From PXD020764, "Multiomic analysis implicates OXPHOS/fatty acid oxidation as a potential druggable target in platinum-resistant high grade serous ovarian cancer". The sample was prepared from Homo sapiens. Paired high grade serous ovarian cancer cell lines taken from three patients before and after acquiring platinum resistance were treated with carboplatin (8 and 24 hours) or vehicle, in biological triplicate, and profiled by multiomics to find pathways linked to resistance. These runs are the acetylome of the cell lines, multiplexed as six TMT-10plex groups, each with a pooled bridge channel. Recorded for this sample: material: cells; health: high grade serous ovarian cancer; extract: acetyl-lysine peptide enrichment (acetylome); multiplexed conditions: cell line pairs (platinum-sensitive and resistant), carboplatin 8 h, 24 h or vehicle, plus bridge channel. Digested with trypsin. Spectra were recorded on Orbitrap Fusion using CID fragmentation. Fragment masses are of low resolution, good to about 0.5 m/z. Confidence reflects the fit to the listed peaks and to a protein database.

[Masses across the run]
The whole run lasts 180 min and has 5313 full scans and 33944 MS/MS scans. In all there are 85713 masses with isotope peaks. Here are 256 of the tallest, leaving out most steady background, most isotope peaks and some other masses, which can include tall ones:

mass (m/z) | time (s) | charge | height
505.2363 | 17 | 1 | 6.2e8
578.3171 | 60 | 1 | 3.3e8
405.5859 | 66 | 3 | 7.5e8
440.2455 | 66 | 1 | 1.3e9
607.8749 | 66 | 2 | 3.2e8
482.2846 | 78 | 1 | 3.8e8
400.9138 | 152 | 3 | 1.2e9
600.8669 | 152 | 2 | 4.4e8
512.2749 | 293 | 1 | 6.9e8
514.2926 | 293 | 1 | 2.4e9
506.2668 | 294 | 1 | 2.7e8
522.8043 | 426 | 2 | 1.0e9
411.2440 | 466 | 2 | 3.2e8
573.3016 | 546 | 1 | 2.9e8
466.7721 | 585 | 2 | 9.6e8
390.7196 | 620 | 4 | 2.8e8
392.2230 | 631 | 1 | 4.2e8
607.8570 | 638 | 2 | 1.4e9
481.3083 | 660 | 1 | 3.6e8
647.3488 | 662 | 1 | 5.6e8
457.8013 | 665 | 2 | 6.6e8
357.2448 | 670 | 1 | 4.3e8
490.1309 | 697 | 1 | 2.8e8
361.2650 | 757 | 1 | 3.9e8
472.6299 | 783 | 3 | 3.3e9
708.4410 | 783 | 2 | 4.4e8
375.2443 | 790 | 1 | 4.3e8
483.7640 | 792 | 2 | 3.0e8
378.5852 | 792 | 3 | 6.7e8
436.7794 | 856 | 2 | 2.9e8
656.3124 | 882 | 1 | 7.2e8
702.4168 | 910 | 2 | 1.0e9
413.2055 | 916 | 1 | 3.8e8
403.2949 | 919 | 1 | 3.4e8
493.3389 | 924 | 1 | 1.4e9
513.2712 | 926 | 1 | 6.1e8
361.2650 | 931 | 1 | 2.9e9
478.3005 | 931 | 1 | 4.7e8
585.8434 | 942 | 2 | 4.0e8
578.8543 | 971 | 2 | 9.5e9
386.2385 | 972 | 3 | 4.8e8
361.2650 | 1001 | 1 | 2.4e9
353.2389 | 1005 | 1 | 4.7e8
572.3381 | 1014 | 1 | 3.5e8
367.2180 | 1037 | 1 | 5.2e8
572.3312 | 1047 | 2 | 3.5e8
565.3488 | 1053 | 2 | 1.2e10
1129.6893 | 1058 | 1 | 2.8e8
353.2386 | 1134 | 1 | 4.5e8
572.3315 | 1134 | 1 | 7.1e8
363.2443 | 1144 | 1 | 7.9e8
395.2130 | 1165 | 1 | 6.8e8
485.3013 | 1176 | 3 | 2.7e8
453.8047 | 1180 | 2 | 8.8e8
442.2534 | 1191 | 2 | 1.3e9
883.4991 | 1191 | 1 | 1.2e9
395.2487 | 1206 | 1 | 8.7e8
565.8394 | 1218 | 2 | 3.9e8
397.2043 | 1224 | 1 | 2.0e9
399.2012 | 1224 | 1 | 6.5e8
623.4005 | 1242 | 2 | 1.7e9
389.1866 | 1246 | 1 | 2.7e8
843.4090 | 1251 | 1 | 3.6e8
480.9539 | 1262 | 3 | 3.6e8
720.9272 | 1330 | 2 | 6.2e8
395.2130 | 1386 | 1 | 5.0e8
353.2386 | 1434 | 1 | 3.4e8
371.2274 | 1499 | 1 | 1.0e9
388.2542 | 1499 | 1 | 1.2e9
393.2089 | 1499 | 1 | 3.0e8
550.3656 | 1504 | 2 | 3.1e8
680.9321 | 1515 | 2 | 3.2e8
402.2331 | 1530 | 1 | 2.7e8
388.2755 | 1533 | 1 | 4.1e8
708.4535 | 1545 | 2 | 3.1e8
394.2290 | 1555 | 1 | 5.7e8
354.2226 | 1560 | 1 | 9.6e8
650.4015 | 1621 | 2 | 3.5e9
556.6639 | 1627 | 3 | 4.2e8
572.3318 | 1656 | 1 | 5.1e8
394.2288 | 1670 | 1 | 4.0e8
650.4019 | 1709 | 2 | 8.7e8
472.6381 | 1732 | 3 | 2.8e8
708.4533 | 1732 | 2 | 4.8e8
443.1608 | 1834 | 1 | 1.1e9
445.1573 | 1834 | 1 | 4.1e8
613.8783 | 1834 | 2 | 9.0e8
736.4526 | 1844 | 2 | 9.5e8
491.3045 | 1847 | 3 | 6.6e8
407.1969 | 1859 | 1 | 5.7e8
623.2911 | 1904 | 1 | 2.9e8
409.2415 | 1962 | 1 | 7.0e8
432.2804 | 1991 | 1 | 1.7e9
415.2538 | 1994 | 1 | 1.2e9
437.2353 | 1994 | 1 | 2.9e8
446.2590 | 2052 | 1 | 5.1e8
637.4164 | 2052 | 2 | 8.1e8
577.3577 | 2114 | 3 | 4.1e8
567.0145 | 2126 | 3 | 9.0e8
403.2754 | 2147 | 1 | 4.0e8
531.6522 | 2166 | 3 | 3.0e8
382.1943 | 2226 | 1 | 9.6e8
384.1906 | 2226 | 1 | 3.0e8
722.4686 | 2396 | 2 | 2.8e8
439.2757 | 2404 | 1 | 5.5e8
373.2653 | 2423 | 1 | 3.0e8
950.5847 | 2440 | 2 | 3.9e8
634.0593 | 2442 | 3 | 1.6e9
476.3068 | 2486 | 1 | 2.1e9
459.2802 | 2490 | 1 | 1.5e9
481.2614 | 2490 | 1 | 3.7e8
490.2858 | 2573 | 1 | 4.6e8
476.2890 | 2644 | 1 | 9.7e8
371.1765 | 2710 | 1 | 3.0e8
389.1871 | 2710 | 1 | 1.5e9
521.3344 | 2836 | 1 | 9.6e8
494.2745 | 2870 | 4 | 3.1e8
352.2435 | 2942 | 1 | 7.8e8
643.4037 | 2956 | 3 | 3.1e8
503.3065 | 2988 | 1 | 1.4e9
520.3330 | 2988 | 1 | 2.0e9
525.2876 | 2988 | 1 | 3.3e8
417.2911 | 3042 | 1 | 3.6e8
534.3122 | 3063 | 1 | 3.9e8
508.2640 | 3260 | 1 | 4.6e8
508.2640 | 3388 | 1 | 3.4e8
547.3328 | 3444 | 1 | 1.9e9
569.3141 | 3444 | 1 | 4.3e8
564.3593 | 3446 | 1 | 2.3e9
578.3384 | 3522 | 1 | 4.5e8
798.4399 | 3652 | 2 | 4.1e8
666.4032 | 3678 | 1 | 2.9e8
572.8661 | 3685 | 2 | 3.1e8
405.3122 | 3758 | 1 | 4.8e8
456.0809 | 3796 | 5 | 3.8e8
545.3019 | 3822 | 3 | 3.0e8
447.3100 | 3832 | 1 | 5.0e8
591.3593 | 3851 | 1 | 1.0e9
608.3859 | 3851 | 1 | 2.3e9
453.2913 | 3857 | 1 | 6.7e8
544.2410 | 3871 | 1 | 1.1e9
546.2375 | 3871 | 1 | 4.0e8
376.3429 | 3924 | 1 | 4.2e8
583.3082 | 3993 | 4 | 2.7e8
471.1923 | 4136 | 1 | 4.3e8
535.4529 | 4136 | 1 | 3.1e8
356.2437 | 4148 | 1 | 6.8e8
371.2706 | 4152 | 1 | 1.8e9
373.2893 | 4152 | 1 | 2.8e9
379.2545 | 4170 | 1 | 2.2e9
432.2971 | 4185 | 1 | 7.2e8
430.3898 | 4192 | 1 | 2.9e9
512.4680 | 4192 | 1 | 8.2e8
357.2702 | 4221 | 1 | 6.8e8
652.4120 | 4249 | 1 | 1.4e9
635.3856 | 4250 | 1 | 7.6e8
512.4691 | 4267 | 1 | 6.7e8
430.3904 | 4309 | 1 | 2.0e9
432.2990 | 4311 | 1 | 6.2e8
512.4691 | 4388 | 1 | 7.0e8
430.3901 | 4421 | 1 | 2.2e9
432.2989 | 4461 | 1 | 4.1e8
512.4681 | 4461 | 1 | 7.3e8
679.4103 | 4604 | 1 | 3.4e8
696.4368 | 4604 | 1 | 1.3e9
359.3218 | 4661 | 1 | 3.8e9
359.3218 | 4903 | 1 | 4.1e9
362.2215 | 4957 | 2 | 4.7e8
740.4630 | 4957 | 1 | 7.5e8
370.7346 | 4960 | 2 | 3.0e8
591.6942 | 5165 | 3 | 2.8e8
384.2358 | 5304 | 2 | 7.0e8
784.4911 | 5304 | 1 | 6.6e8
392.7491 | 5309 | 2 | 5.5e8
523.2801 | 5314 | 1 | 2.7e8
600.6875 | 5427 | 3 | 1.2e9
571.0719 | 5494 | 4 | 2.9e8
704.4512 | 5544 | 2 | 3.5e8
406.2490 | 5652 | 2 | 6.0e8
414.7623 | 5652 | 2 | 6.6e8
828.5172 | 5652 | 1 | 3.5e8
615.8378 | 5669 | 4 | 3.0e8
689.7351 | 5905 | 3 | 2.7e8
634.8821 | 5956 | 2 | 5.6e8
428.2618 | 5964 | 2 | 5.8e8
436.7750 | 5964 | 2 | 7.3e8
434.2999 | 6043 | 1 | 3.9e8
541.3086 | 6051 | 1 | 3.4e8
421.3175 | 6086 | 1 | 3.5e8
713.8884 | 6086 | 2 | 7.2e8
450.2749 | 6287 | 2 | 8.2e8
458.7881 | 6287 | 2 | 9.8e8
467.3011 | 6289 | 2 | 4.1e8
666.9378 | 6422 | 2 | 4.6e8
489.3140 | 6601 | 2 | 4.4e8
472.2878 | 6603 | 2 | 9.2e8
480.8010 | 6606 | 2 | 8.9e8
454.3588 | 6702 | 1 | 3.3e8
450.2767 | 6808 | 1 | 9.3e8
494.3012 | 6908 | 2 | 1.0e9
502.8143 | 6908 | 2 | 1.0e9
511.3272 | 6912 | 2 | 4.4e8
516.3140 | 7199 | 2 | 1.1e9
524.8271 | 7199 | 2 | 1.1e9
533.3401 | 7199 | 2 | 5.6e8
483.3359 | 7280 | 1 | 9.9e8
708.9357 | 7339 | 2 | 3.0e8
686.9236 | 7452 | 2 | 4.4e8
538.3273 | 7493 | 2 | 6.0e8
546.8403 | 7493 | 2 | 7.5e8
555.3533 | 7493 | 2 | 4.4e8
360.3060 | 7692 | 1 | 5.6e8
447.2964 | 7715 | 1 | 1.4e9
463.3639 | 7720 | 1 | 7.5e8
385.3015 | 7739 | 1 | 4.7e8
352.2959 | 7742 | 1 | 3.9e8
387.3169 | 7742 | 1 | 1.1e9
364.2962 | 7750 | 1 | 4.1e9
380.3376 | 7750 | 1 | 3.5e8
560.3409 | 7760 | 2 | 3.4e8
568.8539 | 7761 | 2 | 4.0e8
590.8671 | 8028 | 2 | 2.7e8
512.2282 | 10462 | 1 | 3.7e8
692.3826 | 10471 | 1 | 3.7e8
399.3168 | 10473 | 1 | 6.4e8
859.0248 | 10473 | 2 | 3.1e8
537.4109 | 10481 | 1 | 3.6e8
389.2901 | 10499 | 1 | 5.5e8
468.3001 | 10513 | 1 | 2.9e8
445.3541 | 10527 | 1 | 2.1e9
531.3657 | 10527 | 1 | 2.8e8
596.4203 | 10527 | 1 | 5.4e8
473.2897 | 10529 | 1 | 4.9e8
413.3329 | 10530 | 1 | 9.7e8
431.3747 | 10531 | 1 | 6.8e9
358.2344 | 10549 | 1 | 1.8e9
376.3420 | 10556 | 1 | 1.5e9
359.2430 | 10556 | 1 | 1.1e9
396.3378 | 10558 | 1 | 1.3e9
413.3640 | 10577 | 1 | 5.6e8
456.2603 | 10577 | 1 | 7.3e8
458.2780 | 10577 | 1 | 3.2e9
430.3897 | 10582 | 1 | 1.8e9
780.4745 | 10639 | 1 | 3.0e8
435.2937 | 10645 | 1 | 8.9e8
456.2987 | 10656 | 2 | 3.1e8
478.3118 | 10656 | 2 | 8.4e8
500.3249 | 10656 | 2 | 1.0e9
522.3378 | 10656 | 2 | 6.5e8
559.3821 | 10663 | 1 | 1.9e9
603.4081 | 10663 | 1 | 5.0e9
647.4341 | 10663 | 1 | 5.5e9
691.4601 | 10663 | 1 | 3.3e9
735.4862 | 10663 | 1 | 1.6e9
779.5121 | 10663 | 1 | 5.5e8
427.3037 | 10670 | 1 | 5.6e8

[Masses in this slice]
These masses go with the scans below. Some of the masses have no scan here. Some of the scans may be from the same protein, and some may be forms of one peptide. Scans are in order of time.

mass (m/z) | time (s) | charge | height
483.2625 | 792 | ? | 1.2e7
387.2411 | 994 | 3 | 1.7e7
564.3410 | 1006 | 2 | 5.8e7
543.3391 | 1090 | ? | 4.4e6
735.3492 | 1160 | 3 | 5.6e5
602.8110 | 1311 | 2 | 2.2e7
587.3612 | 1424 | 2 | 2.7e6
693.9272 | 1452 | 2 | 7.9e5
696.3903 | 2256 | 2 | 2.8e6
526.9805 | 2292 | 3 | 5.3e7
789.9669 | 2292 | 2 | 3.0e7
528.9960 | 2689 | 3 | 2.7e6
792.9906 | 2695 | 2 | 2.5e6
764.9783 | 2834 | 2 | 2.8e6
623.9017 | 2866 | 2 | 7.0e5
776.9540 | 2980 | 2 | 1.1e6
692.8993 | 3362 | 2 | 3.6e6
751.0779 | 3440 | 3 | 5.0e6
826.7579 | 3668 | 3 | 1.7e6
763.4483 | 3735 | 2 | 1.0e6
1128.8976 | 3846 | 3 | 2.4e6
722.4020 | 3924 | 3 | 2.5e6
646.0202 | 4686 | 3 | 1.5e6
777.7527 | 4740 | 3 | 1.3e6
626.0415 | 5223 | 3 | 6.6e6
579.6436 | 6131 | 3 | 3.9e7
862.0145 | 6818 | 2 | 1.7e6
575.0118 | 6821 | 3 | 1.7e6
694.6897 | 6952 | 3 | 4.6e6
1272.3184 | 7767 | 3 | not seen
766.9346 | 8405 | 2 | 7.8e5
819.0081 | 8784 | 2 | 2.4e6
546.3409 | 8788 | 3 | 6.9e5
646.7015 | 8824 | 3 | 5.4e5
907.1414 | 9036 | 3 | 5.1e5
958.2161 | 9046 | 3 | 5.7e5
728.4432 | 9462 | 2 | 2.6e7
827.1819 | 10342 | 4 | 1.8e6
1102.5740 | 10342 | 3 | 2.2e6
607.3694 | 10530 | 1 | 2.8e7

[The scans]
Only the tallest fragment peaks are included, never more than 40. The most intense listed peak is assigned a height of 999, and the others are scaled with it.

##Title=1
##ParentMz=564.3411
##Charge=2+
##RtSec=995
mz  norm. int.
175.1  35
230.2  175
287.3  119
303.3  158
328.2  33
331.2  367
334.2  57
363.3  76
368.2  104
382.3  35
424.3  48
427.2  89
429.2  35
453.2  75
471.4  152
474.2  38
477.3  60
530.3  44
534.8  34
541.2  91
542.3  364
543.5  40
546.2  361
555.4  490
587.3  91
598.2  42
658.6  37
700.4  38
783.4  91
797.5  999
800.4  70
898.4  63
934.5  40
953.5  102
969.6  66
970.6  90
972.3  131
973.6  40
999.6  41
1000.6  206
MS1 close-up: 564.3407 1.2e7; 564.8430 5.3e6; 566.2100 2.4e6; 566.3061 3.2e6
Leading candidate: [+229.1629]-TPLGGQK[+42.0106]R
Conf.: very strong, 99%
Source protein: Isoform 2 of Ribonucleoprotein PTB-binding 1 (RAVER1, Q8IY67-2)
Annotated peaks: 797.5 = y7, 555.4 = parent-H2O++, 331.2 = b1, 303.3 = a1, 953.5 = b7, 587.3 = y5, 541.2 = b3, 783.4 = b6, 530.3 = y4, 598.2 = b4, 700.4 = y6, 175.1 = y1, 328.2 = y2-NH3

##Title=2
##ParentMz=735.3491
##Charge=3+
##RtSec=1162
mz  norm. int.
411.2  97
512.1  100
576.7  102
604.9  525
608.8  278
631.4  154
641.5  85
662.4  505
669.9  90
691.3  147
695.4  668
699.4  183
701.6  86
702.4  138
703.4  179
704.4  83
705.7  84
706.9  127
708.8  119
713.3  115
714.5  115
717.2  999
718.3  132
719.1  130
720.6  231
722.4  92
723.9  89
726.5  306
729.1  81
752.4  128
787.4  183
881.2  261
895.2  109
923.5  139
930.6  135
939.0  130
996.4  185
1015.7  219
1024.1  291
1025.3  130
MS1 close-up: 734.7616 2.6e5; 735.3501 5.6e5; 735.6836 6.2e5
Leading candidate: [+229.1629]-ETYEEDREYESQAK[+42.0106]R
Conf.: very strong, 99%
Source protein: Heterogeneous nuclear ribonucleoprotein L-like (HNRNPLL, Q8WVV9)
Annotated peaks: 604.9 = y9++, 662.4 = y10++, 1015.7 = b14++, 996.4 = b6, 787.4 = b10++, 631.4 = y5, 923.5 = y7, 930.6 = b13++, 752.4 = b4, 895.2 = b12++, 641.5 = b8++

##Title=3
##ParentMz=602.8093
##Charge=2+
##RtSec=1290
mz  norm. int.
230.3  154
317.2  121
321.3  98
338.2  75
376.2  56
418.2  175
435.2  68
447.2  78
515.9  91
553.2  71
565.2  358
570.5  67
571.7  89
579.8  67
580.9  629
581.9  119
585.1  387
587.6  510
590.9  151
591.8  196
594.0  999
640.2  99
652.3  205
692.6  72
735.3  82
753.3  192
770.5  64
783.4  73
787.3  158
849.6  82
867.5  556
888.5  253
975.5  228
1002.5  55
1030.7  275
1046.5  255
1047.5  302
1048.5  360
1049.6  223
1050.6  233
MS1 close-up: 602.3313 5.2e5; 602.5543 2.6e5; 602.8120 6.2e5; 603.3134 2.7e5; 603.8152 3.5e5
Leading candidate: [+229.1629]-STFSTNYR
Conf.: very strong, 99%
Source protein: Keratin, type I cytoskeletal 18 (KRT18, P05783) (or a close relative)
Annotated peaks: 594.0 = parent-H2O++, 867.5 = b6, 565.2 = b3, 888.5 = y7, 652.3 = b4, 753.3 = b5, 418.2 = b2, 787.3 = y6, 317.2 = b1, 640.2 = y5, 735.3 = b5-H2O, 338.2 = y2, 553.2 = y4, 435.2 = y3-NH3, 770.5 = y6-NH3, 1002.5 = a7

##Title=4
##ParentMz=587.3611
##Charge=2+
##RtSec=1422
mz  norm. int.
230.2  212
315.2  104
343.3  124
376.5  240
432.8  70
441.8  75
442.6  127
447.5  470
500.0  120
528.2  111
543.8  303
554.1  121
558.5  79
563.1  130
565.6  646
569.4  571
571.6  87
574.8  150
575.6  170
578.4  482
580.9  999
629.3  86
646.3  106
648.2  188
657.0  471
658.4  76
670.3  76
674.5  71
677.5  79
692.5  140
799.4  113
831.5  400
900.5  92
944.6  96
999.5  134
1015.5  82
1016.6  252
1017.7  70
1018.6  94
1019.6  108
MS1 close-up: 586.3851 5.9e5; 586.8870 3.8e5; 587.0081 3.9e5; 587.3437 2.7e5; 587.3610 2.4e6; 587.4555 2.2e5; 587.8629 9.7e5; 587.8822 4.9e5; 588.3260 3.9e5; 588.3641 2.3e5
Leading candidate: [+229.1629]-IGQTK[+42.0106]TVR
Conf.: very strong, 99%
Source protein: SWI/SNF-related matrix-associated actin-dependent regulator of chromatin subfamily A member 5 (SMARCA5, O60264)
Annotated peaks: 578.4 = parent-H2O++, 831.5 = y7, 999.5 = b7, 343.3 = b1, 799.4 = b5, 528.2 = b3, 646.3 = y5, 315.2 = a1, 900.5 = b6, 629.3 = b4, 441.8 = b6-H2O++

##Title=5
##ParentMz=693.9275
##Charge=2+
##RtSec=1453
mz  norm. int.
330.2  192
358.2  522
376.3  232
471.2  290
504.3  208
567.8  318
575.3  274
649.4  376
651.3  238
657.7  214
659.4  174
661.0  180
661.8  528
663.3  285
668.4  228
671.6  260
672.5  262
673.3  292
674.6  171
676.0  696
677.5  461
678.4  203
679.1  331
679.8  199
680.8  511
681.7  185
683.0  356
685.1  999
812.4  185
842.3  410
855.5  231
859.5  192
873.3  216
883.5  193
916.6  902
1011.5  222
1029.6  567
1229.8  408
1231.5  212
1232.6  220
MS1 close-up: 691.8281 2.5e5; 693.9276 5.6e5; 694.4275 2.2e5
Leading candidate: [+229.1629]-QIGGGK[+42.0106]AQK[+229.1629]
Conf.: very strong, 99%
Source protein: Protein PRRC2C (PRRC2C, Q9Y520)
Annotated peaks: 685.1 = parent-H2O++, 916.6 = y7, 1029.6 = y8, 358.2 = b1, 471.2 = b2, 575.3 = y3, 376.3 = y1, 855.5 = a7, 1011.5 = b8, 504.3 = y2, 883.5 = b7, 859.5 = y6, 330.2 = a1, 812.4 = b6

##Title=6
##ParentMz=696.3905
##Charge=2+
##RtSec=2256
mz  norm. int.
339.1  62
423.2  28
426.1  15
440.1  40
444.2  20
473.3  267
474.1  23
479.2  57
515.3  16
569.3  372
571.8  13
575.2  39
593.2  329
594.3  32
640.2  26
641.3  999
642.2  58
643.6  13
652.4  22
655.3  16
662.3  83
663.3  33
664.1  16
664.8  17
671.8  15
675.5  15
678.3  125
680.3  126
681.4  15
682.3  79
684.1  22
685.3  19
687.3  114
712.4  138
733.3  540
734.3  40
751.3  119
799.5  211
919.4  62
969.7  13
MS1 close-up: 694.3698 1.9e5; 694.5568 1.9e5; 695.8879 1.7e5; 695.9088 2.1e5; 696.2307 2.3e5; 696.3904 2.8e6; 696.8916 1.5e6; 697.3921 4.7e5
Leading candidate: [+42.0106]-PDPAK[+42.0106]SAPAPK[+229.1629]
Conf.: very strong, 99%
Source protein: Histone H2B type 1-H (H2BC9, Q93079) (or a close relative)
Annotated peaks: 641.3 = y4, 733.3 = b7-H2O, 569.3 = y9++, 593.2 = b5, 473.3 = y2, 799.5 = y6, 712.4 = y5, 680.3 = b6, 751.3 = b7, 687.3 = parent-H2O++, 662.3 = b6-H2O, 919.4 = b9, 642.2 = y4 M+1, 575.2 = b5-H2O, 594.3 = b5 M+1, 423.2 = b4, 474.1 = y2 M+1, 681.4 = b6 M+1

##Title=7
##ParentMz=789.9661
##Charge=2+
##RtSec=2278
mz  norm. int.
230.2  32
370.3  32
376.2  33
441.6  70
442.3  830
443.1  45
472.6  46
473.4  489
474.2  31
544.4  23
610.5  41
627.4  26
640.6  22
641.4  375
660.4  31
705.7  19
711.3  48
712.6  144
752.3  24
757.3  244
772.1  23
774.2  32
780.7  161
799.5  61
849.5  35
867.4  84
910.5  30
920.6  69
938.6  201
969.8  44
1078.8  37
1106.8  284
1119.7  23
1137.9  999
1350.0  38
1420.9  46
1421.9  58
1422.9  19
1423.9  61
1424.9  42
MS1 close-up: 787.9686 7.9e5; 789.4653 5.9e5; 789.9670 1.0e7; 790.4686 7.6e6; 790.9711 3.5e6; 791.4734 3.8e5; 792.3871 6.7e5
Against scan 6, this peptide measures about 187.15 Da heavier. Recurring here: that scan's y2, y4, y5 and y6. Shifted by that mass: that scan's b4 to 610.5, b5 to 780.7, b6 to 867.4, b7 to 938.6, b9 to 1106.8.
Leading candidate: [+229.1629]-PDPAK[+42.0106]SAPAPK[+229.1629]
Conf.: very strong, 99%
Source protein: Histone H2B type 1-H (H2BC9, Q93079) (or a close relative)
Annotated peaks: 1137.9 = y9, 442.3 = b2, 473.4 = y2, 641.4 = y4, 1106.8 = b9, 938.6 = b7, 780.7 = b5, 712.6 = y5, 867.4 = b6, 920.6 = b7-H2O, 799.5 = y6, 443.1 = b2 M+1, 969.8 = y7, 610.5 = b4, 1078.8 = a9, 849.5 = b6-H2O, 376.2 = y1, 474.2 = y2 M+1, 910.5 = a7, 1119.7 = y9-H2O, 544.4 = y3

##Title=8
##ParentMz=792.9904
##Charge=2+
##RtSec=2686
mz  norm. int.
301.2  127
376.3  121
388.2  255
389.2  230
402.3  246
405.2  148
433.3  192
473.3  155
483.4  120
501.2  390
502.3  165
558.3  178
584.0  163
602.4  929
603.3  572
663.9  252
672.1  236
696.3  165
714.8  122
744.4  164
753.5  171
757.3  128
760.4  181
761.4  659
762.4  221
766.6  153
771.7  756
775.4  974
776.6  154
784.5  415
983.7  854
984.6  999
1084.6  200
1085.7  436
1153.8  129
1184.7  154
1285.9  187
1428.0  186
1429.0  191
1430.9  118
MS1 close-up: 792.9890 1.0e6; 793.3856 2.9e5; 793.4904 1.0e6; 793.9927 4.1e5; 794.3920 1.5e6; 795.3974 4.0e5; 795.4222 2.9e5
Leading candidate: [+229.1629]-ATVTPSPVK[+42.0106]GK[+229.1629]
Conf.: very strong, 99%
Source protein: Nuclear ubiquitous casein and cyclin-dependent kinase substrate 1 (NUCKS1, Q9H1E3)
Annotated peaks: 602.4 = b4, 983.7 = y7, 501.2 = b3, 402.3 = b2, 1084.6 = y8, 433.3 = y2, 502.3 = b3 M+1, 473.3 = a3, 301.2 = b1, 376.3 = y1, 483.4 = b3-H2O

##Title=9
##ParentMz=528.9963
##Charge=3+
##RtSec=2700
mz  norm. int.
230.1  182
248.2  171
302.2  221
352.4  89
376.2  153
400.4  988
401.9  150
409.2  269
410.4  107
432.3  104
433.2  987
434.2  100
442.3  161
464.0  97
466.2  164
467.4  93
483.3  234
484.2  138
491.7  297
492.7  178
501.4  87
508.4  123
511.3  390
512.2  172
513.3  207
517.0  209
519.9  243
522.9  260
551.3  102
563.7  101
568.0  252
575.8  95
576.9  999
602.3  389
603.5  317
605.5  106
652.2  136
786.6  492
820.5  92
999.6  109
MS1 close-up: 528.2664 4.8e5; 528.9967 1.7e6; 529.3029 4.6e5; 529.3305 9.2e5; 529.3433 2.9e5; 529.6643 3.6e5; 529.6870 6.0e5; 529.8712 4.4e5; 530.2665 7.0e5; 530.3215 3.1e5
Same neutral mass as scan 8, in a different charge state and at about the same time. Shared peaks include that scan's b3, b4, y1 and y2.
Leading candidate: [+229.1629]-ATVTPSPVK[+42.0106]GK[+229.1629]
Conf.: very strong, 99%
Source protein: Nuclear ubiquitous casein and cyclin-dependent kinase substrate 1 (NUCKS1, Q9H1E3)
Annotated peaks: 576.9 = b9++, 400.4 = y5++, 433.2 = y2, 786.6 = b6, 602.3 = b4, 491.7 = b8++, 568.0 = b9-H2O++, 442.3 = b7++, 376.2 = y1, 605.5 = b10++, 434.2 = y2 M+1, 501.4 = b3

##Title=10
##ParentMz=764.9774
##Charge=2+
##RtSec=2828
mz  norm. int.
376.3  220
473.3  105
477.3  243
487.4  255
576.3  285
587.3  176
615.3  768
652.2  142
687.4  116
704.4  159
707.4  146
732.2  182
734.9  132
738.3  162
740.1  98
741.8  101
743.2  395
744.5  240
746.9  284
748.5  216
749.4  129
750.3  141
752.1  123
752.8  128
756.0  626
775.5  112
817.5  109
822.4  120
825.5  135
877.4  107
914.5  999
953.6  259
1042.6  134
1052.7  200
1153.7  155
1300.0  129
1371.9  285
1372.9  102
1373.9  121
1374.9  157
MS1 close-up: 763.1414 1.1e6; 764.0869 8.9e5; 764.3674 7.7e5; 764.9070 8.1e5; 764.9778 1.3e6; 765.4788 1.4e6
Leading candidate: [+229.1629]-SK[+42.0106]QPLQVTK[+229.1629]
Conf.: very strong, 99%
Source protein: Microspherule protein 1 (MCRS1, Q96EZ8)
Annotated peaks: 914.5 = y6, 615.3 = b3, 756.0 = parent-H2O++, 576.3 = y3, 953.6 = b6, 487.4 = b2, 477.3 = y2, 376.3 = y1, 1052.7 = b7, 587.3 = a3, 704.4 = y4, 1153.7 = b8, 825.5 = b5, 1042.6 = y7, 687.4 = y4-NH3, 817.5 = y5

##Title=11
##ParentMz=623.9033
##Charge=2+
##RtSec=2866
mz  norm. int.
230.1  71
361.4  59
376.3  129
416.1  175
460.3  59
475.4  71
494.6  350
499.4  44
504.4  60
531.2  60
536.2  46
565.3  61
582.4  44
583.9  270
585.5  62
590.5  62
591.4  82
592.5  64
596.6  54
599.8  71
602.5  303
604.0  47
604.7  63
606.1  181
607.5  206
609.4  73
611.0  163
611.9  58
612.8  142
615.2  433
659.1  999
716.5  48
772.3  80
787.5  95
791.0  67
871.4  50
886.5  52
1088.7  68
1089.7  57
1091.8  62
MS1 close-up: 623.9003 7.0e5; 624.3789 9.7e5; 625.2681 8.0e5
Leading candidate: [+229.1629]-MVAAK[+42.0106]VK[+229.1629]
Conf.: strong, 90%
Alternative assignments: [+229.1629]-MVALLNK[+229.1629], very weak, 5%
Source protein: Cyclic AMP-dependent transcription factor ATF-4 (ATF4, P18848)
Annotated peaks for the leading candidate: 615.2 = parent-H2O++, 602.5 = b4, 376.3 = y1, 787.5 = y5, 772.3 = b5, 475.4 = y2, 531.2 = b3, 460.3 = b2, 886.5 = y6, 871.4 = b6, 716.5 = y4

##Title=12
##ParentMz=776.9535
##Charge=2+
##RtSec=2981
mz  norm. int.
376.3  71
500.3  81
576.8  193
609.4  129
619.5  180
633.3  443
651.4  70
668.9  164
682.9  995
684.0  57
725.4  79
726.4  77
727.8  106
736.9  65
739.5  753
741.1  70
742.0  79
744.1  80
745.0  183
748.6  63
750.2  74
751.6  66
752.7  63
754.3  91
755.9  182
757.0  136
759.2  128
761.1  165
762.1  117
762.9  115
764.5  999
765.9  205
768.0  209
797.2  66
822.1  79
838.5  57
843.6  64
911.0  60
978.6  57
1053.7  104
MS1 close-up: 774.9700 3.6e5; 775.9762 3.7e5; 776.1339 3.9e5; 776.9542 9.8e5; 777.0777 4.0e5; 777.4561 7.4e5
Leading candidate: [+229.1629]-RNPPGGK[+42.0106]SSLVLG
Conf.: very strong, 99%
Source protein: Jupiter microtubule associated homolog 1 (JPT1, Q9UK76)
Annotated peaks: 682.9 = b11++, 739.5 = b12++, 633.3 = b10++, 768.0 = parent-H2O++, 576.8 = b9++, 1053.7 = y11, 500.3 = b2, 751.6 = b5, 978.6 = b7

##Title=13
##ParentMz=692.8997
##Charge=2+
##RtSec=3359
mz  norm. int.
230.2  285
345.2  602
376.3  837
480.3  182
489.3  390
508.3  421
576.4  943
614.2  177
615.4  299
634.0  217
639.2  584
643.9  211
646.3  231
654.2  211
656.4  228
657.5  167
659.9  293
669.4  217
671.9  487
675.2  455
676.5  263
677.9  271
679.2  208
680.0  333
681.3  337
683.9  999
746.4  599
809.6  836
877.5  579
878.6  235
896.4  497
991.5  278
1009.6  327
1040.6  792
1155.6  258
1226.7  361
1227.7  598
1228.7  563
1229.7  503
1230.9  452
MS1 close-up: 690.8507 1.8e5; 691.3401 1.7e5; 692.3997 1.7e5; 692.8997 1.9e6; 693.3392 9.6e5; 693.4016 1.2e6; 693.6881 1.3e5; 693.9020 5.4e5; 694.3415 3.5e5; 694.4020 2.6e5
Leading candidate: [+229.1629]-DYMK[+42.0106]SIK[+229.1629]
Conf.: very strong, 99%
Source protein: Translationally-controlled tumor protein (TPT1, P13693) (or a close relative)
Annotated peaks: 683.9 = parent-H2O++, 576.4 = y3, 376.3 = y1, 1040.6 = y6, 345.2 = b1, 746.4 = y4, 639.2 = b3, 877.5 = y5, 896.4 = b5, 508.3 = b2, 489.3 = y2, 1009.6 = b6, 991.5 = b6-H2O, 878.6 = y5 M+1, 480.3 = a2

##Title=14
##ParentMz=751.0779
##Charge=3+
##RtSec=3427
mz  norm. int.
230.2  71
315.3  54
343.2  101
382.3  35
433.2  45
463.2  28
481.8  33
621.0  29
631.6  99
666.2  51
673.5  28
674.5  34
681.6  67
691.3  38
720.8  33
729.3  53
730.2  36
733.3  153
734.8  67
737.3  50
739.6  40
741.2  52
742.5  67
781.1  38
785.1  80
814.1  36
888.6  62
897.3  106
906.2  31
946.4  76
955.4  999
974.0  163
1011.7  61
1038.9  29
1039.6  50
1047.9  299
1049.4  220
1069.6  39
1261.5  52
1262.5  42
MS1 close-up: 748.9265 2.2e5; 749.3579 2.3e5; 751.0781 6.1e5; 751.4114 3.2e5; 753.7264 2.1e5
Leading candidate: [+229.1629]-LPSRPPLPGSGGSQSGAK[+42.0106]MR
Conf.: strong, 90%
Source protein: Protein phosphatase methylesterase 1 (PPME1, Q9Y570)
Annotated peaks: 955.4 = y19++, 974.0 = b18++, 897.3 = y18-H2O++, 343.2 = b1, 631.6 = y13++, 785.1 = y16++, 315.3 = a1, 1261.5 = y13, 1262.5 = y13 M+1, 691.3 = y6, 781.1 = b14++

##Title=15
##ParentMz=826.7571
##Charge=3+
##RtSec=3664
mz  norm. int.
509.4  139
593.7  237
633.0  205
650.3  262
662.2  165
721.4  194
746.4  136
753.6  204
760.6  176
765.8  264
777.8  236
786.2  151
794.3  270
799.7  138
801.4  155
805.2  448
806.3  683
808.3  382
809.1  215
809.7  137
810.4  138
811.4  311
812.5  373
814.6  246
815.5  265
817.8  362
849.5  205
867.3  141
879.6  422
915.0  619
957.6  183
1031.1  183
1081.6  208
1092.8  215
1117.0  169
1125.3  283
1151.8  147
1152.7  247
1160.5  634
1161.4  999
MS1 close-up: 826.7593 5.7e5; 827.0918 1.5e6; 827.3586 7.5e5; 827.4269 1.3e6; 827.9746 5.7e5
Leading candidate: [+229.1629]-STFSTNYRSLGSVQAPSYGAR
Conf.: very strong, 99%
Source protein: Keratin, type I cytoskeletal 18 (KRT18, P05783) (or a close relative)
Annotated peaks: 806.3 = y15++, 915.0 = b15++, 879.6 = b14++, 815.5 = b13++, 650.3 = y6, 1152.7 = b20++, 1092.8 = y11, 1081.6 = y20++, 849.5 = y8, 753.6 = b5, 721.4 = y7, 957.6 = y18++, 1031.1 = y19++, 1117.0 = b19++

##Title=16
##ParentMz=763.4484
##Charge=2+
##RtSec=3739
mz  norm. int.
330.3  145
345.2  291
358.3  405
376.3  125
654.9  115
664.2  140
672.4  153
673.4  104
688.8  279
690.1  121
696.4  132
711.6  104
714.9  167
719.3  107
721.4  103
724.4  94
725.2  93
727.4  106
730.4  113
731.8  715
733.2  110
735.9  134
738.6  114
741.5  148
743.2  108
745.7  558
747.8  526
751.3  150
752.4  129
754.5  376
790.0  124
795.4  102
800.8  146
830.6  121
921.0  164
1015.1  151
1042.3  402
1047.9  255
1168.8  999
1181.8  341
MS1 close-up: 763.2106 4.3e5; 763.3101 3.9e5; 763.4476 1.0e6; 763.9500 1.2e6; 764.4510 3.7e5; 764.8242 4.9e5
Leading candidate: [+229.1629]-QPLQVTK[+42.0106]DLGR
Conf.: strong, 90%
Source protein: Microspherule protein 1 (MCRS1, Q96EZ8)
Annotated peaks: 1168.8 = y10, 731.8 = y6, 358.3 = b1, 754.5 = parent-H2O++, 1181.8 = b8, 345.2 = y3, 330.3 = a1, 696.4 = b4, 830.6 = y7

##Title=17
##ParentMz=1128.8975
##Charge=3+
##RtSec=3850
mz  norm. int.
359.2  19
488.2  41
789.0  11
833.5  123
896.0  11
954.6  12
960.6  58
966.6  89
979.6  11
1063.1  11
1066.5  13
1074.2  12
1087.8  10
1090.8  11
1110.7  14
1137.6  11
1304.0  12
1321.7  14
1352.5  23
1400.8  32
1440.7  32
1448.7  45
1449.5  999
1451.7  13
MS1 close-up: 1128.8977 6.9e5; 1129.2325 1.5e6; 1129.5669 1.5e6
Leading candidate: [+42.0106]-SSAAEPPPPPPPESAPSK[+42.0106]PAASIASGGSNSSNK[+229.1629]
Conf.: strong, 90%
Source protein: SWI/SNF-related matrix-associated actin-dependent regulator of chromatin subfamily A member 5 (SMARCA5, O60264)
Annotated peaks: 1449.5 = y28++, 960.6 = y28-H2O+++, 488.2 = b5, 1400.8 = y27++, 359.2 = b4, 1066.5 = y9, 1137.6 = y10

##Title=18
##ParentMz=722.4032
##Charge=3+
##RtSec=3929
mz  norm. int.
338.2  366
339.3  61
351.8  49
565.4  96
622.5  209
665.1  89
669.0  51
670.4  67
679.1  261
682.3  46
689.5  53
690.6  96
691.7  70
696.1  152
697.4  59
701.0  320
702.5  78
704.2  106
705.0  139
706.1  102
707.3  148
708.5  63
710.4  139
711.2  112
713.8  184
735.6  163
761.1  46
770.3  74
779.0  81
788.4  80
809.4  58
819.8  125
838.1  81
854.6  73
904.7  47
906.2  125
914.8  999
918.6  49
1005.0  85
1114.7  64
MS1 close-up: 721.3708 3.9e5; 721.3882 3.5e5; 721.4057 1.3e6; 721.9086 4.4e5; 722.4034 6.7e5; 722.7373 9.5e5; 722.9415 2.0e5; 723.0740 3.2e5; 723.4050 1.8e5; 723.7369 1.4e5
Leading candidate: [+229.1629]-K[+229.1629]DEK[+42.0106]QNLLSVGDYR
Conf.: very strong, 99%
Source protein: SWI/SNF-related matrix-associated actin-dependent regulator of chromatin subfamily A member 5 (SMARCA5, O60264)
Annotated peaks: 914.8 = b12++, 338.2 = y2, 679.1 = b7++, 622.5 = b6++, 735.6 = b8++, 819.8 = b10-H2O++, 565.4 = b5++, 779.0 = b9++, 702.5 = b2, 809.4 = y7, 351.8 = b2++

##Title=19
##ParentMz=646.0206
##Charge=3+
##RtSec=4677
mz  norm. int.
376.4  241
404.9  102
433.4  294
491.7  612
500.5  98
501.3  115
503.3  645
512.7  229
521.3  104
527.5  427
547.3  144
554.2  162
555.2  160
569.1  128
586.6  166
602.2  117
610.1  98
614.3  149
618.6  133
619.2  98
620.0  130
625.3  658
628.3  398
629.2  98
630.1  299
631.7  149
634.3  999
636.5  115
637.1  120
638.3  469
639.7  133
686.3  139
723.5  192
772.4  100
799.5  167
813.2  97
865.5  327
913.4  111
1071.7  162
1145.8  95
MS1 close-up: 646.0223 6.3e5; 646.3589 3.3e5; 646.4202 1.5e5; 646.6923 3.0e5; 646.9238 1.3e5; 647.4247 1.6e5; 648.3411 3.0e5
Leading candidate: [+229.1629]-DIDILNSAGK[+42.0106]M[+15.9949]DK[+229.1629]
Conf.: very strong, 99%
Source protein: SWI/SNF-related matrix-associated actin-dependent regulator of chromatin subfamily A member 5 (SMARCA5, O60264)
Annotated peaks: 503.3 = y7-H2O++, 491.7 = b7-H2O++ or y2, 638.3 = y3, 527.5 = b8-H2O++, 865.5 = y5, 433.4 = y5++, 376.4 = y1, 512.7 = y7++, 723.5 = b11++, 799.5 = b5, 1071.7 = b8, 686.3 = b4, 404.9 = y4++

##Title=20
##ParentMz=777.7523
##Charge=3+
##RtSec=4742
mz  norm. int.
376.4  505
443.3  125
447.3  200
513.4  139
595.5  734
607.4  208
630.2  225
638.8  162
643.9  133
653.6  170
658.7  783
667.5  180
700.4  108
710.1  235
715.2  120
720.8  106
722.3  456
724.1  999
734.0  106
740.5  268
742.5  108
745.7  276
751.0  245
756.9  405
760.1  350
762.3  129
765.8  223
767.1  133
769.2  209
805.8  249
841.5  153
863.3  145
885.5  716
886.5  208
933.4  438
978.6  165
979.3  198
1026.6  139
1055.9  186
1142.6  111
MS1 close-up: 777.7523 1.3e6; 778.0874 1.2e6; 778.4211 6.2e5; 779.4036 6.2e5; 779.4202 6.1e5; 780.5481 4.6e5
Leading candidate: [+229.1629]-LAVGK[+42.0106]TGQYSGIYDC[+57.0215]AK[+229.1629]
Conf.: very strong, 99%
Source protein: Mitochondrial adenyl nucleotide antiporter SLC25A24 (SLC25A24, Q6NUK1)
Annotated peaks: 724.1 = b12++, 658.7 = b11-H2O++, 595.5 = b9++, 885.5 = y5, 376.4 = y1, 722.3 = y4, 745.7 = y11++, 740.5 = b5, 805.8 = b13++, 886.5 = y5 M+1, 607.4 = y3, 447.3 = y2, 667.5 = b11++, 653.6 = y9++, 978.6 = b16++, 638.8 = b10++, 841.5 = b6, 863.3 = b14++, 1026.6 = b8, 513.4 = b3, 443.3 = y5++, 715.2 = b12-H2O++, 1142.6 = y8

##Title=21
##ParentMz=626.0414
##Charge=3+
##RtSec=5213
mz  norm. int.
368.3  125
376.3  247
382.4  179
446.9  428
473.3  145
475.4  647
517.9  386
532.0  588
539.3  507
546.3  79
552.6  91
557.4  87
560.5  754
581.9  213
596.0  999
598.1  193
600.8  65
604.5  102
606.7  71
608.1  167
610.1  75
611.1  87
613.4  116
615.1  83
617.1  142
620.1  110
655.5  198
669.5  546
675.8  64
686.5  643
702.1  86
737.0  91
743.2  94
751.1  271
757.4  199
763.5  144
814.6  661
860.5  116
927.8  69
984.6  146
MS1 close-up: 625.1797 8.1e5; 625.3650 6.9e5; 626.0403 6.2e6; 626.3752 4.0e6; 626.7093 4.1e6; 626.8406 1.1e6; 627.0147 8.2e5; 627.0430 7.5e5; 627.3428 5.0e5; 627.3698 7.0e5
Leading candidate: [+229.1629]-ILK[+42.0106]HEGLGAFYK[+229.1629]
Conf.: very strong, 99%
Source protein: Mitochondrial adenyl nucleotide antiporter SLC25A24 (SLC25A24, Q6NUK1)
Annotated peaks: 596.0 = b9++, 560.5 = b8++, 814.6 = y5, 475.4 = b6++, 686.5 = y3, 532.0 = b7++, 669.5 = b10++, 539.3 = y2, 446.9 = b5++ or b10+++, 751.1 = b11++, 376.3 = y1, 757.4 = y4, 382.4 = b4++, 984.6 = y7, 763.5 = b4, 620.1 = parent-H2O+++, 557.4 = y8++, 702.1 = y10-H2O++

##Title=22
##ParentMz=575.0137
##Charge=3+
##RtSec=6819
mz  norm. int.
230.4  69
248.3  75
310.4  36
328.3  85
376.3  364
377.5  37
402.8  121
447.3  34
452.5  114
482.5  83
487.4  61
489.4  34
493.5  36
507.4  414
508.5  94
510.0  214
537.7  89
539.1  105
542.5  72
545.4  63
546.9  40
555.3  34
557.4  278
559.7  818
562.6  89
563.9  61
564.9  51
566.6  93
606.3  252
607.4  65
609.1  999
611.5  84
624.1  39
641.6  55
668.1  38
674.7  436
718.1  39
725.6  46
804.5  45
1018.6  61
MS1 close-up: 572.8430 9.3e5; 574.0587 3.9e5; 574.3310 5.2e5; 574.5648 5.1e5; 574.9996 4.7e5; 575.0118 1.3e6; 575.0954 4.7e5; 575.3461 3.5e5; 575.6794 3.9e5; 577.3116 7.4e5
Leading candidate: [+229.1629]-TFK[+42.0106]GVVDVVMK[+229.1629]
Conf.: very strong, 98%
Source protein: Ribosome-releasing factor 2, mitochondrial (GFM2, Q969S9)
Annotated peaks: 609.1 = b9++, 559.7 = b8++, 674.7 = b10++, 507.4 = y2, 376.3 = y1, 606.3 = y3, 510.0 = y7++ or b7++, 402.8 = b5++, 452.5 = b6++, 508.5 = y2 M+1, 607.4 = y3 M+1, 804.5 = b5, 377.5 = y1 M+1, 489.4 = y2-H2O

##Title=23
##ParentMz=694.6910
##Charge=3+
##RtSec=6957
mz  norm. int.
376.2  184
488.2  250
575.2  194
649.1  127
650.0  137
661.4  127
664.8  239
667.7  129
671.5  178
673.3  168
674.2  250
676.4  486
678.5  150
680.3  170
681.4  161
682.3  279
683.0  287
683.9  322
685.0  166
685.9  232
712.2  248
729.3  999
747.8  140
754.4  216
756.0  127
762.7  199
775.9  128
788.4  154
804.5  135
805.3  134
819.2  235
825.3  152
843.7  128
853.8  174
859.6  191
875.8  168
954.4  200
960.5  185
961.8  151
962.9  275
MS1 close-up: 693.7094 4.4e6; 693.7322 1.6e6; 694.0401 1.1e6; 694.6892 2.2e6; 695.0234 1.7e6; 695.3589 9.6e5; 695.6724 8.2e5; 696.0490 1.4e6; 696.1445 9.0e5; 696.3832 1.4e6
Leading candidate: [+229.1629]-WPYQNGFTFHTWLR
Conf.: very strong, 99%
Source protein: Lipopolysaccharide-responsive and beige-like anchor protein (LRBA, P50851)
Annotated peaks: 676.4 = b3, 712.2 = y5, 685.9 = b9++, 754.4 = b10++, 954.4 = b13++, 575.2 = y4, 859.6 = y6, 960.5 = y7, 804.5 = b4

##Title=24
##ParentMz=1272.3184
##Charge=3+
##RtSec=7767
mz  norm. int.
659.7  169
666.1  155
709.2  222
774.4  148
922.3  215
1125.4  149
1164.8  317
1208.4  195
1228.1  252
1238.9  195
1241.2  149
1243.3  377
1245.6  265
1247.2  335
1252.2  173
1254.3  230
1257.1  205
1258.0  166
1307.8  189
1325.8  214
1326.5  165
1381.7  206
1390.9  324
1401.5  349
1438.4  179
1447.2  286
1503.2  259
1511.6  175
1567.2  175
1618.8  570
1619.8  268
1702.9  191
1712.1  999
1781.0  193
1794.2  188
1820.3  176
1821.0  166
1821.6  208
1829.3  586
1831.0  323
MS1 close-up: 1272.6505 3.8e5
Leading candidate: [+229.1629]-YWSQQIEESTTVVTTQSAEVGAAETTLTELRR via the M+1 peak
Conf.: moderate, 75%
Alternative assignments: another sequence or form, very weak, 25%
Source protein: Keratin, type I cytoskeletal 18 (KRT18, P05783) (or a close relative), if the peptide is right
Annotated peaks: 1618.8 = y30++, 1164.8 = b7, 1447.2 = y27++, 709.2 = y13++, 1325.8 = y25++, 1781.0 = b13, 1252.2 = y24-H2O++, 659.7 = y12++

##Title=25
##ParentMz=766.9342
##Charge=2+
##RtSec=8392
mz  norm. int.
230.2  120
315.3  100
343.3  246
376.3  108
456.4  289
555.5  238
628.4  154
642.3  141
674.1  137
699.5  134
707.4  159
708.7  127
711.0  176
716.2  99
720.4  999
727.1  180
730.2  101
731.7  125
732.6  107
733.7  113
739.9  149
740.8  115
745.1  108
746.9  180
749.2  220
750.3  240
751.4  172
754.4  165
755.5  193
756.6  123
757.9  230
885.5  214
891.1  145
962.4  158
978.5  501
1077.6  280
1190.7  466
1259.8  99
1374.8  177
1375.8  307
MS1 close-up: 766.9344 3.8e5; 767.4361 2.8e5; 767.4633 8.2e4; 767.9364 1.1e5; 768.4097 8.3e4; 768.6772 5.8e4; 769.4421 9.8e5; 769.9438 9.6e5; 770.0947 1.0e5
Leading candidate: [+229.1629]-LLVSGWWGMVR
Conf.: very strong, 99%
Source protein: Delta(14)-sterol reductase TM7SF2 (TM7SF2, O76062)
Annotated peaks: 978.5 = y8, 1190.7 = y10, 456.4 = b2, 1077.6 = y9, 343.3 = b1, 555.5 = b3, 757.9 = parent-H2O++, 885.5 = b6, 642.3 = b4, 699.5 = b5, 315.3 = a1, 1259.8 = b9

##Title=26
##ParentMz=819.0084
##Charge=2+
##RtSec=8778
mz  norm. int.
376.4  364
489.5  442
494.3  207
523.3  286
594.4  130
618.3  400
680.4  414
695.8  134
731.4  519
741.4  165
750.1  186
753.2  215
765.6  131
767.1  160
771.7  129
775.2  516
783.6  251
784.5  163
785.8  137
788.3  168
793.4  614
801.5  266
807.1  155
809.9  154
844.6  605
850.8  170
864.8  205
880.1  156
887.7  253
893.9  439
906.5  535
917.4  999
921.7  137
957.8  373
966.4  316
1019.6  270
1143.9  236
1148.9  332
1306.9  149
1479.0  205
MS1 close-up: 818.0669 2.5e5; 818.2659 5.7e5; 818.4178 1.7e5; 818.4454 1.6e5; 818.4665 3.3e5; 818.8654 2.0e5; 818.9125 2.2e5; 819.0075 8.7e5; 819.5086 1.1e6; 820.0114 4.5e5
Leading candidate: [+229.1629]-TYWIIIELK[+229.1629]
Conf.: very strong, 99%
Source protein: Epithelial cell adhesion molecule (EPCAM, P16422)
Annotated peaks: 793.4 = b4, 844.6 = y5, 906.5 = b5, 731.4 = y4, 489.5 = y2, 680.4 = b3, 618.3 = y3, 957.8 = y6, 376.4 = y1, 1148.9 = b7, 1019.6 = b6, 1143.9 = y7, 494.3 = b2, 809.9 = parent-H2O++, 1306.9 = y8

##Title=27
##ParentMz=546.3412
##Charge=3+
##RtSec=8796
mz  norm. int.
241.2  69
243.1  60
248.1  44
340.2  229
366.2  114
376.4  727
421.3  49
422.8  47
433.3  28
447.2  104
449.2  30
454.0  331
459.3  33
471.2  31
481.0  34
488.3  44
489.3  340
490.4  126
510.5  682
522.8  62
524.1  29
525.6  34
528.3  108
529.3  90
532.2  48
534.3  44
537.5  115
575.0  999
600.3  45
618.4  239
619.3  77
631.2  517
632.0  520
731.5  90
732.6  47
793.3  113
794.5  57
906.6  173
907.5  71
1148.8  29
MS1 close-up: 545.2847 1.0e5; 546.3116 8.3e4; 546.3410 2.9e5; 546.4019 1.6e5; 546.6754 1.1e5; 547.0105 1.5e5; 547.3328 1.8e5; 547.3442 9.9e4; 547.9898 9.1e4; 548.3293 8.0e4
The same neutral mass as scan 26, in a different charge state and at about the same time. Recurring here: scan 26's b4, b5, b7, y1, y2, y3 and y4.
Leading candidate: [+229.1629]-TYWIIIELK[+229.1629]
Conf.: very strong, 99%
Source protein: Epithelial cell adhesion molecule (EPCAM, P16422)
Annotated peaks: 575.0 = b7++, 376.4 = y1, 510.5 = b6++, 631.2 = b8++, 489.3 = y2, 454.0 = b5++, 618.4 = y3, 906.6 = b5, 490.4 = y2 M+1, 366.2 = y4++, 793.3 = b4, 731.5 = y4, 619.3 = y3 M+1, 907.5 = b5 M+1, 794.5 = b4 M+1, 422.8 = y5++, 732.6 = y4 M+1, 600.3 = y3-H2O, 1148.8 = b7

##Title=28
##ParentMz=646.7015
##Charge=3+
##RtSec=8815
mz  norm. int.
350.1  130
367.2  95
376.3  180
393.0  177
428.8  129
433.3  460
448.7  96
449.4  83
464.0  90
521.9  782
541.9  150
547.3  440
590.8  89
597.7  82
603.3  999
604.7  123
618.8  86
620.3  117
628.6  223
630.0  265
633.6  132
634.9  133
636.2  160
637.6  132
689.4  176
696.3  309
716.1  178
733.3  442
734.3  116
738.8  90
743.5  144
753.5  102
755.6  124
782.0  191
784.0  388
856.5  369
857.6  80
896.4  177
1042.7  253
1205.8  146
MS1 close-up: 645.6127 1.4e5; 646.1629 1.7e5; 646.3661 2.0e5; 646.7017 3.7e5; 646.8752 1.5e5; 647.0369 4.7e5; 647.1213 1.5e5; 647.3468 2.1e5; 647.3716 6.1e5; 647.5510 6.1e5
Leading candidate: [+229.1629]-DATLLLWYWNGK[+229.1629]
Conf.: very strong, 99%
Source protein: Lipopolysaccharide-responsive and beige-like anchor protein (LRBA, P50851)
Annotated peaks: 603.3 = b8++, 521.9 = b7++, 433.3 = y2, 733.3 = y4, 547.3 = y3, 856.5 = b6, 696.3 = b9++, 1042.7 = b7, 782.0 = b11++, 376.3 = y1, 896.4 = y5, 541.9 = y6++, 1205.8 = b8, 743.5 = b5, 428.8 = b6++, 734.3 = y4 M+1, 448.7 = y5++, 367.2 = y4++, 857.6 = b6 M+1

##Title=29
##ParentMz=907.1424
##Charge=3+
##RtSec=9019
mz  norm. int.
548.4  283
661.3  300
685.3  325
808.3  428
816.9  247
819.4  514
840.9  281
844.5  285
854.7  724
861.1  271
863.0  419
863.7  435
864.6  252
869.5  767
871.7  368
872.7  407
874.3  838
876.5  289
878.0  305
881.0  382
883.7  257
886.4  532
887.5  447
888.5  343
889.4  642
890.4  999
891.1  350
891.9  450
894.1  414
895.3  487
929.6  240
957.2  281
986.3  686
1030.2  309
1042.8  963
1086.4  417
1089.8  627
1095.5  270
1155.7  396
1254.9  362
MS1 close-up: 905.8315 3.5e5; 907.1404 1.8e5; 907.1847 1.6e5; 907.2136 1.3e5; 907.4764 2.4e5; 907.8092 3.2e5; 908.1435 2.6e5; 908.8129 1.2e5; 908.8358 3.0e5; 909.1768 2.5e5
Leading candidate: [+229.1629]-QVLDLEDLVFTQGSHFMANK[+42.0106]R
Conf.: strong, 90%
Source protein: U5 small nuclear ribonucleoprotein 200 kDa helicase (SNRNP200, O75643)
Annotated peaks: 1042.8 = b7, 1089.8 = y9, 808.3 = y6, 1155.7 = b8, 1254.9 = b9, 1030.2 = b16++, 661.3 = y5, 844.5 = b13++, 1095.5 = b17++

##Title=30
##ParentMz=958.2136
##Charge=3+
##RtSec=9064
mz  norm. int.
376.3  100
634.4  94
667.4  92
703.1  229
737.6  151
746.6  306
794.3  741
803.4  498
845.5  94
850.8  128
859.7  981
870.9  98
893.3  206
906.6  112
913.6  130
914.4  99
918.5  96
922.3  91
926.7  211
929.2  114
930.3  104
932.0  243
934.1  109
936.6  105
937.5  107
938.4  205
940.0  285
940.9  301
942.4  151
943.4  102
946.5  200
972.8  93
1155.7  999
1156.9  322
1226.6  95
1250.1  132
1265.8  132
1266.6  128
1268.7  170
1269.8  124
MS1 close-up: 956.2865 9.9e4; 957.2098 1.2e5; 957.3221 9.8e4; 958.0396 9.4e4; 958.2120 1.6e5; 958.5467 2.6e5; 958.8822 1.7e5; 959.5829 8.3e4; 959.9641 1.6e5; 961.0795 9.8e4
Leading candidate: [+229.1629]-IPLNPYLNLHSLLPASNLAGK[+42.0106]EAR
Conf.: strong, 90%
Source protein: Isoform 2 of Ribonucleoprotein PTB-binding 1 (RAVER1, Q8IY67-2)
Annotated peaks: 1155.7 = y11, 859.7 = b13++, 803.4 = y15++ or b12++, 746.6 = b11++ or b5-H2O, 703.1 = b10++, 1268.7 = y12, 1265.8 = y23++, 1250.1 = b21++, 1269.8 = y12 M+1, 667.4 = b4

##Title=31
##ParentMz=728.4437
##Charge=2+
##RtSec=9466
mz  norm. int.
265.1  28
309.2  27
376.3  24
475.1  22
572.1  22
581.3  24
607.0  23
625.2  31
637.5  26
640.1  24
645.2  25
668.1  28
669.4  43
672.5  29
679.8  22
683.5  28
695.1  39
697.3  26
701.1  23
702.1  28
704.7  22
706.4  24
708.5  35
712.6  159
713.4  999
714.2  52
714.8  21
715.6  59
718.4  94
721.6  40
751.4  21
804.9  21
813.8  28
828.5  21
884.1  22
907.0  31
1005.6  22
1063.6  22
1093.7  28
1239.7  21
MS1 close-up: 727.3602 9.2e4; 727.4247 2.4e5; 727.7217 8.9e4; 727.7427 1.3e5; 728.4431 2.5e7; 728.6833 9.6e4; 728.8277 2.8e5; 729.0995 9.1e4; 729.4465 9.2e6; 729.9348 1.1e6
Leading candidate: no peptide assigned

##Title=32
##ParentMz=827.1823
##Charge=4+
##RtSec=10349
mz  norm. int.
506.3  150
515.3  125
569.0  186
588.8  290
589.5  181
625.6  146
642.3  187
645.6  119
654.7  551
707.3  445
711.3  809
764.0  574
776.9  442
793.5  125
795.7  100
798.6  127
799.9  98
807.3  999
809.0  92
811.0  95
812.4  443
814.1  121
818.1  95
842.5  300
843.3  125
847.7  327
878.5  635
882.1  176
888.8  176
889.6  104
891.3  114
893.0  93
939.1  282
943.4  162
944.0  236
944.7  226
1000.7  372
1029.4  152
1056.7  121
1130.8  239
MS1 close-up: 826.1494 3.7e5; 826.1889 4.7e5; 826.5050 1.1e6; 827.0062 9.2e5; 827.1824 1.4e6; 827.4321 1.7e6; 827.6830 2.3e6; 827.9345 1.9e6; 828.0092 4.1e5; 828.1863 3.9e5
Leading candidate: [+229.1629]-SVDVTNTTFLLMAASIYLHDQNPDAALR
Conf.: strong, 90%
Source protein: Coatomer subunit epsilon (COPE, O14579)
Annotated peaks: 807.3 = y14++, 847.7 = b14++, 842.5 = y15++, 642.3 = y6, 569.0 = y10++, 882.1 = b15-H2O++, 943.4 = y17++, 1029.4 = b17++ or b8-H2O, 625.6 = y11++, 1056.7 = y19++, 891.3 = b15++, 893.0 = y24+++

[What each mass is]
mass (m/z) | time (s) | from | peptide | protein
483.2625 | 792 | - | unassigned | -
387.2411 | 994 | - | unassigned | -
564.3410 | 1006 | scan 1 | [+229.1629]-TPLGGQK[+42.0106]R | RAVER1
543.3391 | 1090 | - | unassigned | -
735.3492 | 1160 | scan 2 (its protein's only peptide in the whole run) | [+229.1629]-ETYEEDREYESQAK[+42.0106]R | HNRNPLL (rests on one peptide)
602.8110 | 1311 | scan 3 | [+229.1629]-STFSTNYR | KRT18 (or a close relative)
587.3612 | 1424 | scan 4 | [+229.1629]-IGQTK[+42.0106]TVR | SMARCA5
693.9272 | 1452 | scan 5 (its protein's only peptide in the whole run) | [+229.1629]-QIGGGK[+42.0106]AQK[+229.1629] | PRRC2C (rests on one peptide)
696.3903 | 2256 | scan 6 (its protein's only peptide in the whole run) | [+42.0106]-PDPAK[+42.0106]SAPAPK[+229.1629] | H2BC9 (or a close relative) (rests on one peptide)
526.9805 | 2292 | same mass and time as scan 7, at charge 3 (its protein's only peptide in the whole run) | [+229.1629]-PDPAK[+42.0106]SAPAPK[+229.1629] | H2BC9 (or a close relative) (rests on one peptide)
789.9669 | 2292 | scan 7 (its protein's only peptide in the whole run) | [+229.1629]-PDPAK[+42.0106]SAPAPK[+229.1629] | H2BC9 (or a close relative) (rests on one peptide)
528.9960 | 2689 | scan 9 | [+229.1629]-ATVTPSPVK[+42.0106]GK[+229.1629] | NUCKS1
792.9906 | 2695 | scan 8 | [+229.1629]-ATVTPSPVK[+42.0106]GK[+229.1629] | NUCKS1
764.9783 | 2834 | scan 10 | [+229.1629]-SK[+42.0106]QPLQVTK[+229.1629] | MCRS1
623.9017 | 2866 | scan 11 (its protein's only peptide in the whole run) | [+229.1629]-MVAAK[+42.0106]VK[+229.1629] | ATF4 (rests on one peptide)
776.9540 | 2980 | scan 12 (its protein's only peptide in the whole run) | [+229.1629]-RNPPGGK[+42.0106]SSLVLG | JPT1 (rests on one peptide)
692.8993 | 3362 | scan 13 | [+229.1629]-DYMK[+42.0106]SIK[+229.1629] | TPT1 (or a close relative)
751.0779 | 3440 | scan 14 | [+229.1629]-LPSRPPLPGSGGSQSGAK[+42.0106]MR | PPME1
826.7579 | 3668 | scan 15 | [+229.1629]-STFSTNYRSLGSVQAPSYGAR | KRT18 (or a close relative)
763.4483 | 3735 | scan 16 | [+229.1629]-QPLQVTK[+42.0106]DLGR | MCRS1
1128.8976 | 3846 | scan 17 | [+42.0106]-SSAAEPPPPPPPESAPSK[+42.0106]PAASIASGGSNSSNK[+229.1629] | SMARCA5
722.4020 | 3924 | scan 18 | [+229.1629]-K[+229.1629]DEK[+42.0106]QNLLSVGDYR | SMARCA5
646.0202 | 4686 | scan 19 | [+229.1629]-DIDILNSAGK[+42.0106]M[+15.9949]DK[+229.1629] | SMARCA5
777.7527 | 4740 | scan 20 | [+229.1629]-LAVGK[+42.0106]TGQYSGIYDC[+57.0215]AK[+229.1629] | SLC25A24
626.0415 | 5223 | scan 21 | [+229.1629]-ILK[+42.0106]HEGLGAFYK[+229.1629] | SLC25A24
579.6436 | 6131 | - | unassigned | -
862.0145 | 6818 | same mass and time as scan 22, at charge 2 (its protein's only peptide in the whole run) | [+229.1629]-TFK[+42.0106]GVVDVVMK[+229.1629] | GFM2 (rests on one peptide)
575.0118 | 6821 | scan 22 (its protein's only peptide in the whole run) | [+229.1629]-TFK[+42.0106]GVVDVVMK[+229.1629] | GFM2 (rests on one peptide)
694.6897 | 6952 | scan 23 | [+229.1629]-WPYQNGFTFHTWLR | LRBA
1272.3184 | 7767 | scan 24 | [+229.1629]-YWSQQIEESTTVVTTQSAEVGAAETTLTELRR via the M+1 peak (uncertain) | KRT18 (or a close relative), if the peptide is right
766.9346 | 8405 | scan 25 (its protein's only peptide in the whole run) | [+229.1629]-LLVSGWWGMVR | TM7SF2 (rests on one peptide)
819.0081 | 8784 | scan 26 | [+229.1629]-TYWIIIELK[+229.1629] | EPCAM
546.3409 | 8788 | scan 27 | [+229.1629]-TYWIIIELK[+229.1629] | EPCAM
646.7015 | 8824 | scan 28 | [+229.1629]-DATLLLWYWNGK[+229.1629] | LRBA
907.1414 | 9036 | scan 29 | [+229.1629]-QVLDLEDLVFTQGSHFMANK[+42.0106]R | SNRNP200
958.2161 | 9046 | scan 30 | [+229.1629]-IPLNPYLNLHSLLPASNLAGK[+42.0106]EAR | RAVER1
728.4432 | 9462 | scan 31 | unassigned | -
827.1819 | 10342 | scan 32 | [+229.1629]-SVDVTNTTFLLMAASIYLHDQNPDAALR | COPE
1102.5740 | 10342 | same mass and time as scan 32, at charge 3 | [+229.1629]-SVDVTNTTFLLMAASIYLHDQNPDAALR | COPE
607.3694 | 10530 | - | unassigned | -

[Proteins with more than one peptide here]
- Scans 1 and 30: 2 peptides of Isoform 2 of Ribonucleoprotein PTB-binding 1 (RAVER1, Q8IY67-2). These scans cover residues 504-527 and 692-699 of its 739 residues.
- Scans 3 and 15: 2 peptides of Keratin, type I cytoskeletal 18 (KRT18, P05783). These scans cover residues 7-27 of its 430 residues. Scan 24 may belong here too.
- Scans 4, 17, 18 and 19: 4 peptides of SWI/SNF-related matrix-associated actin-dependent regulator of chromatin subfamily A member 5 (SMARCA5, O60264). These scans cover residues 2-34, 129-142, 431-443 and 596-603 of its 1052 residues.
- Scans 10 and 16: 2 peptides of Microspherule protein 1 (MCRS1, Q96EZ8). These scans cover residues 122-134 of its 462 residues.
- Scans 20 and 21: 2 peptides of Mitochondrial adenyl nucleotide antiporter SLC25A24 (SLC25A24, Q6NUK1). These scans cover residues 316-332 and 334-345 of its 477 residues.
- Scans 23 and 28: 2 peptides of Lipopolysaccharide-responsive and beige-like anchor protein (LRBA, P50851). These scans cover residues 225-238 and 2663-2674 of its 2863 residues.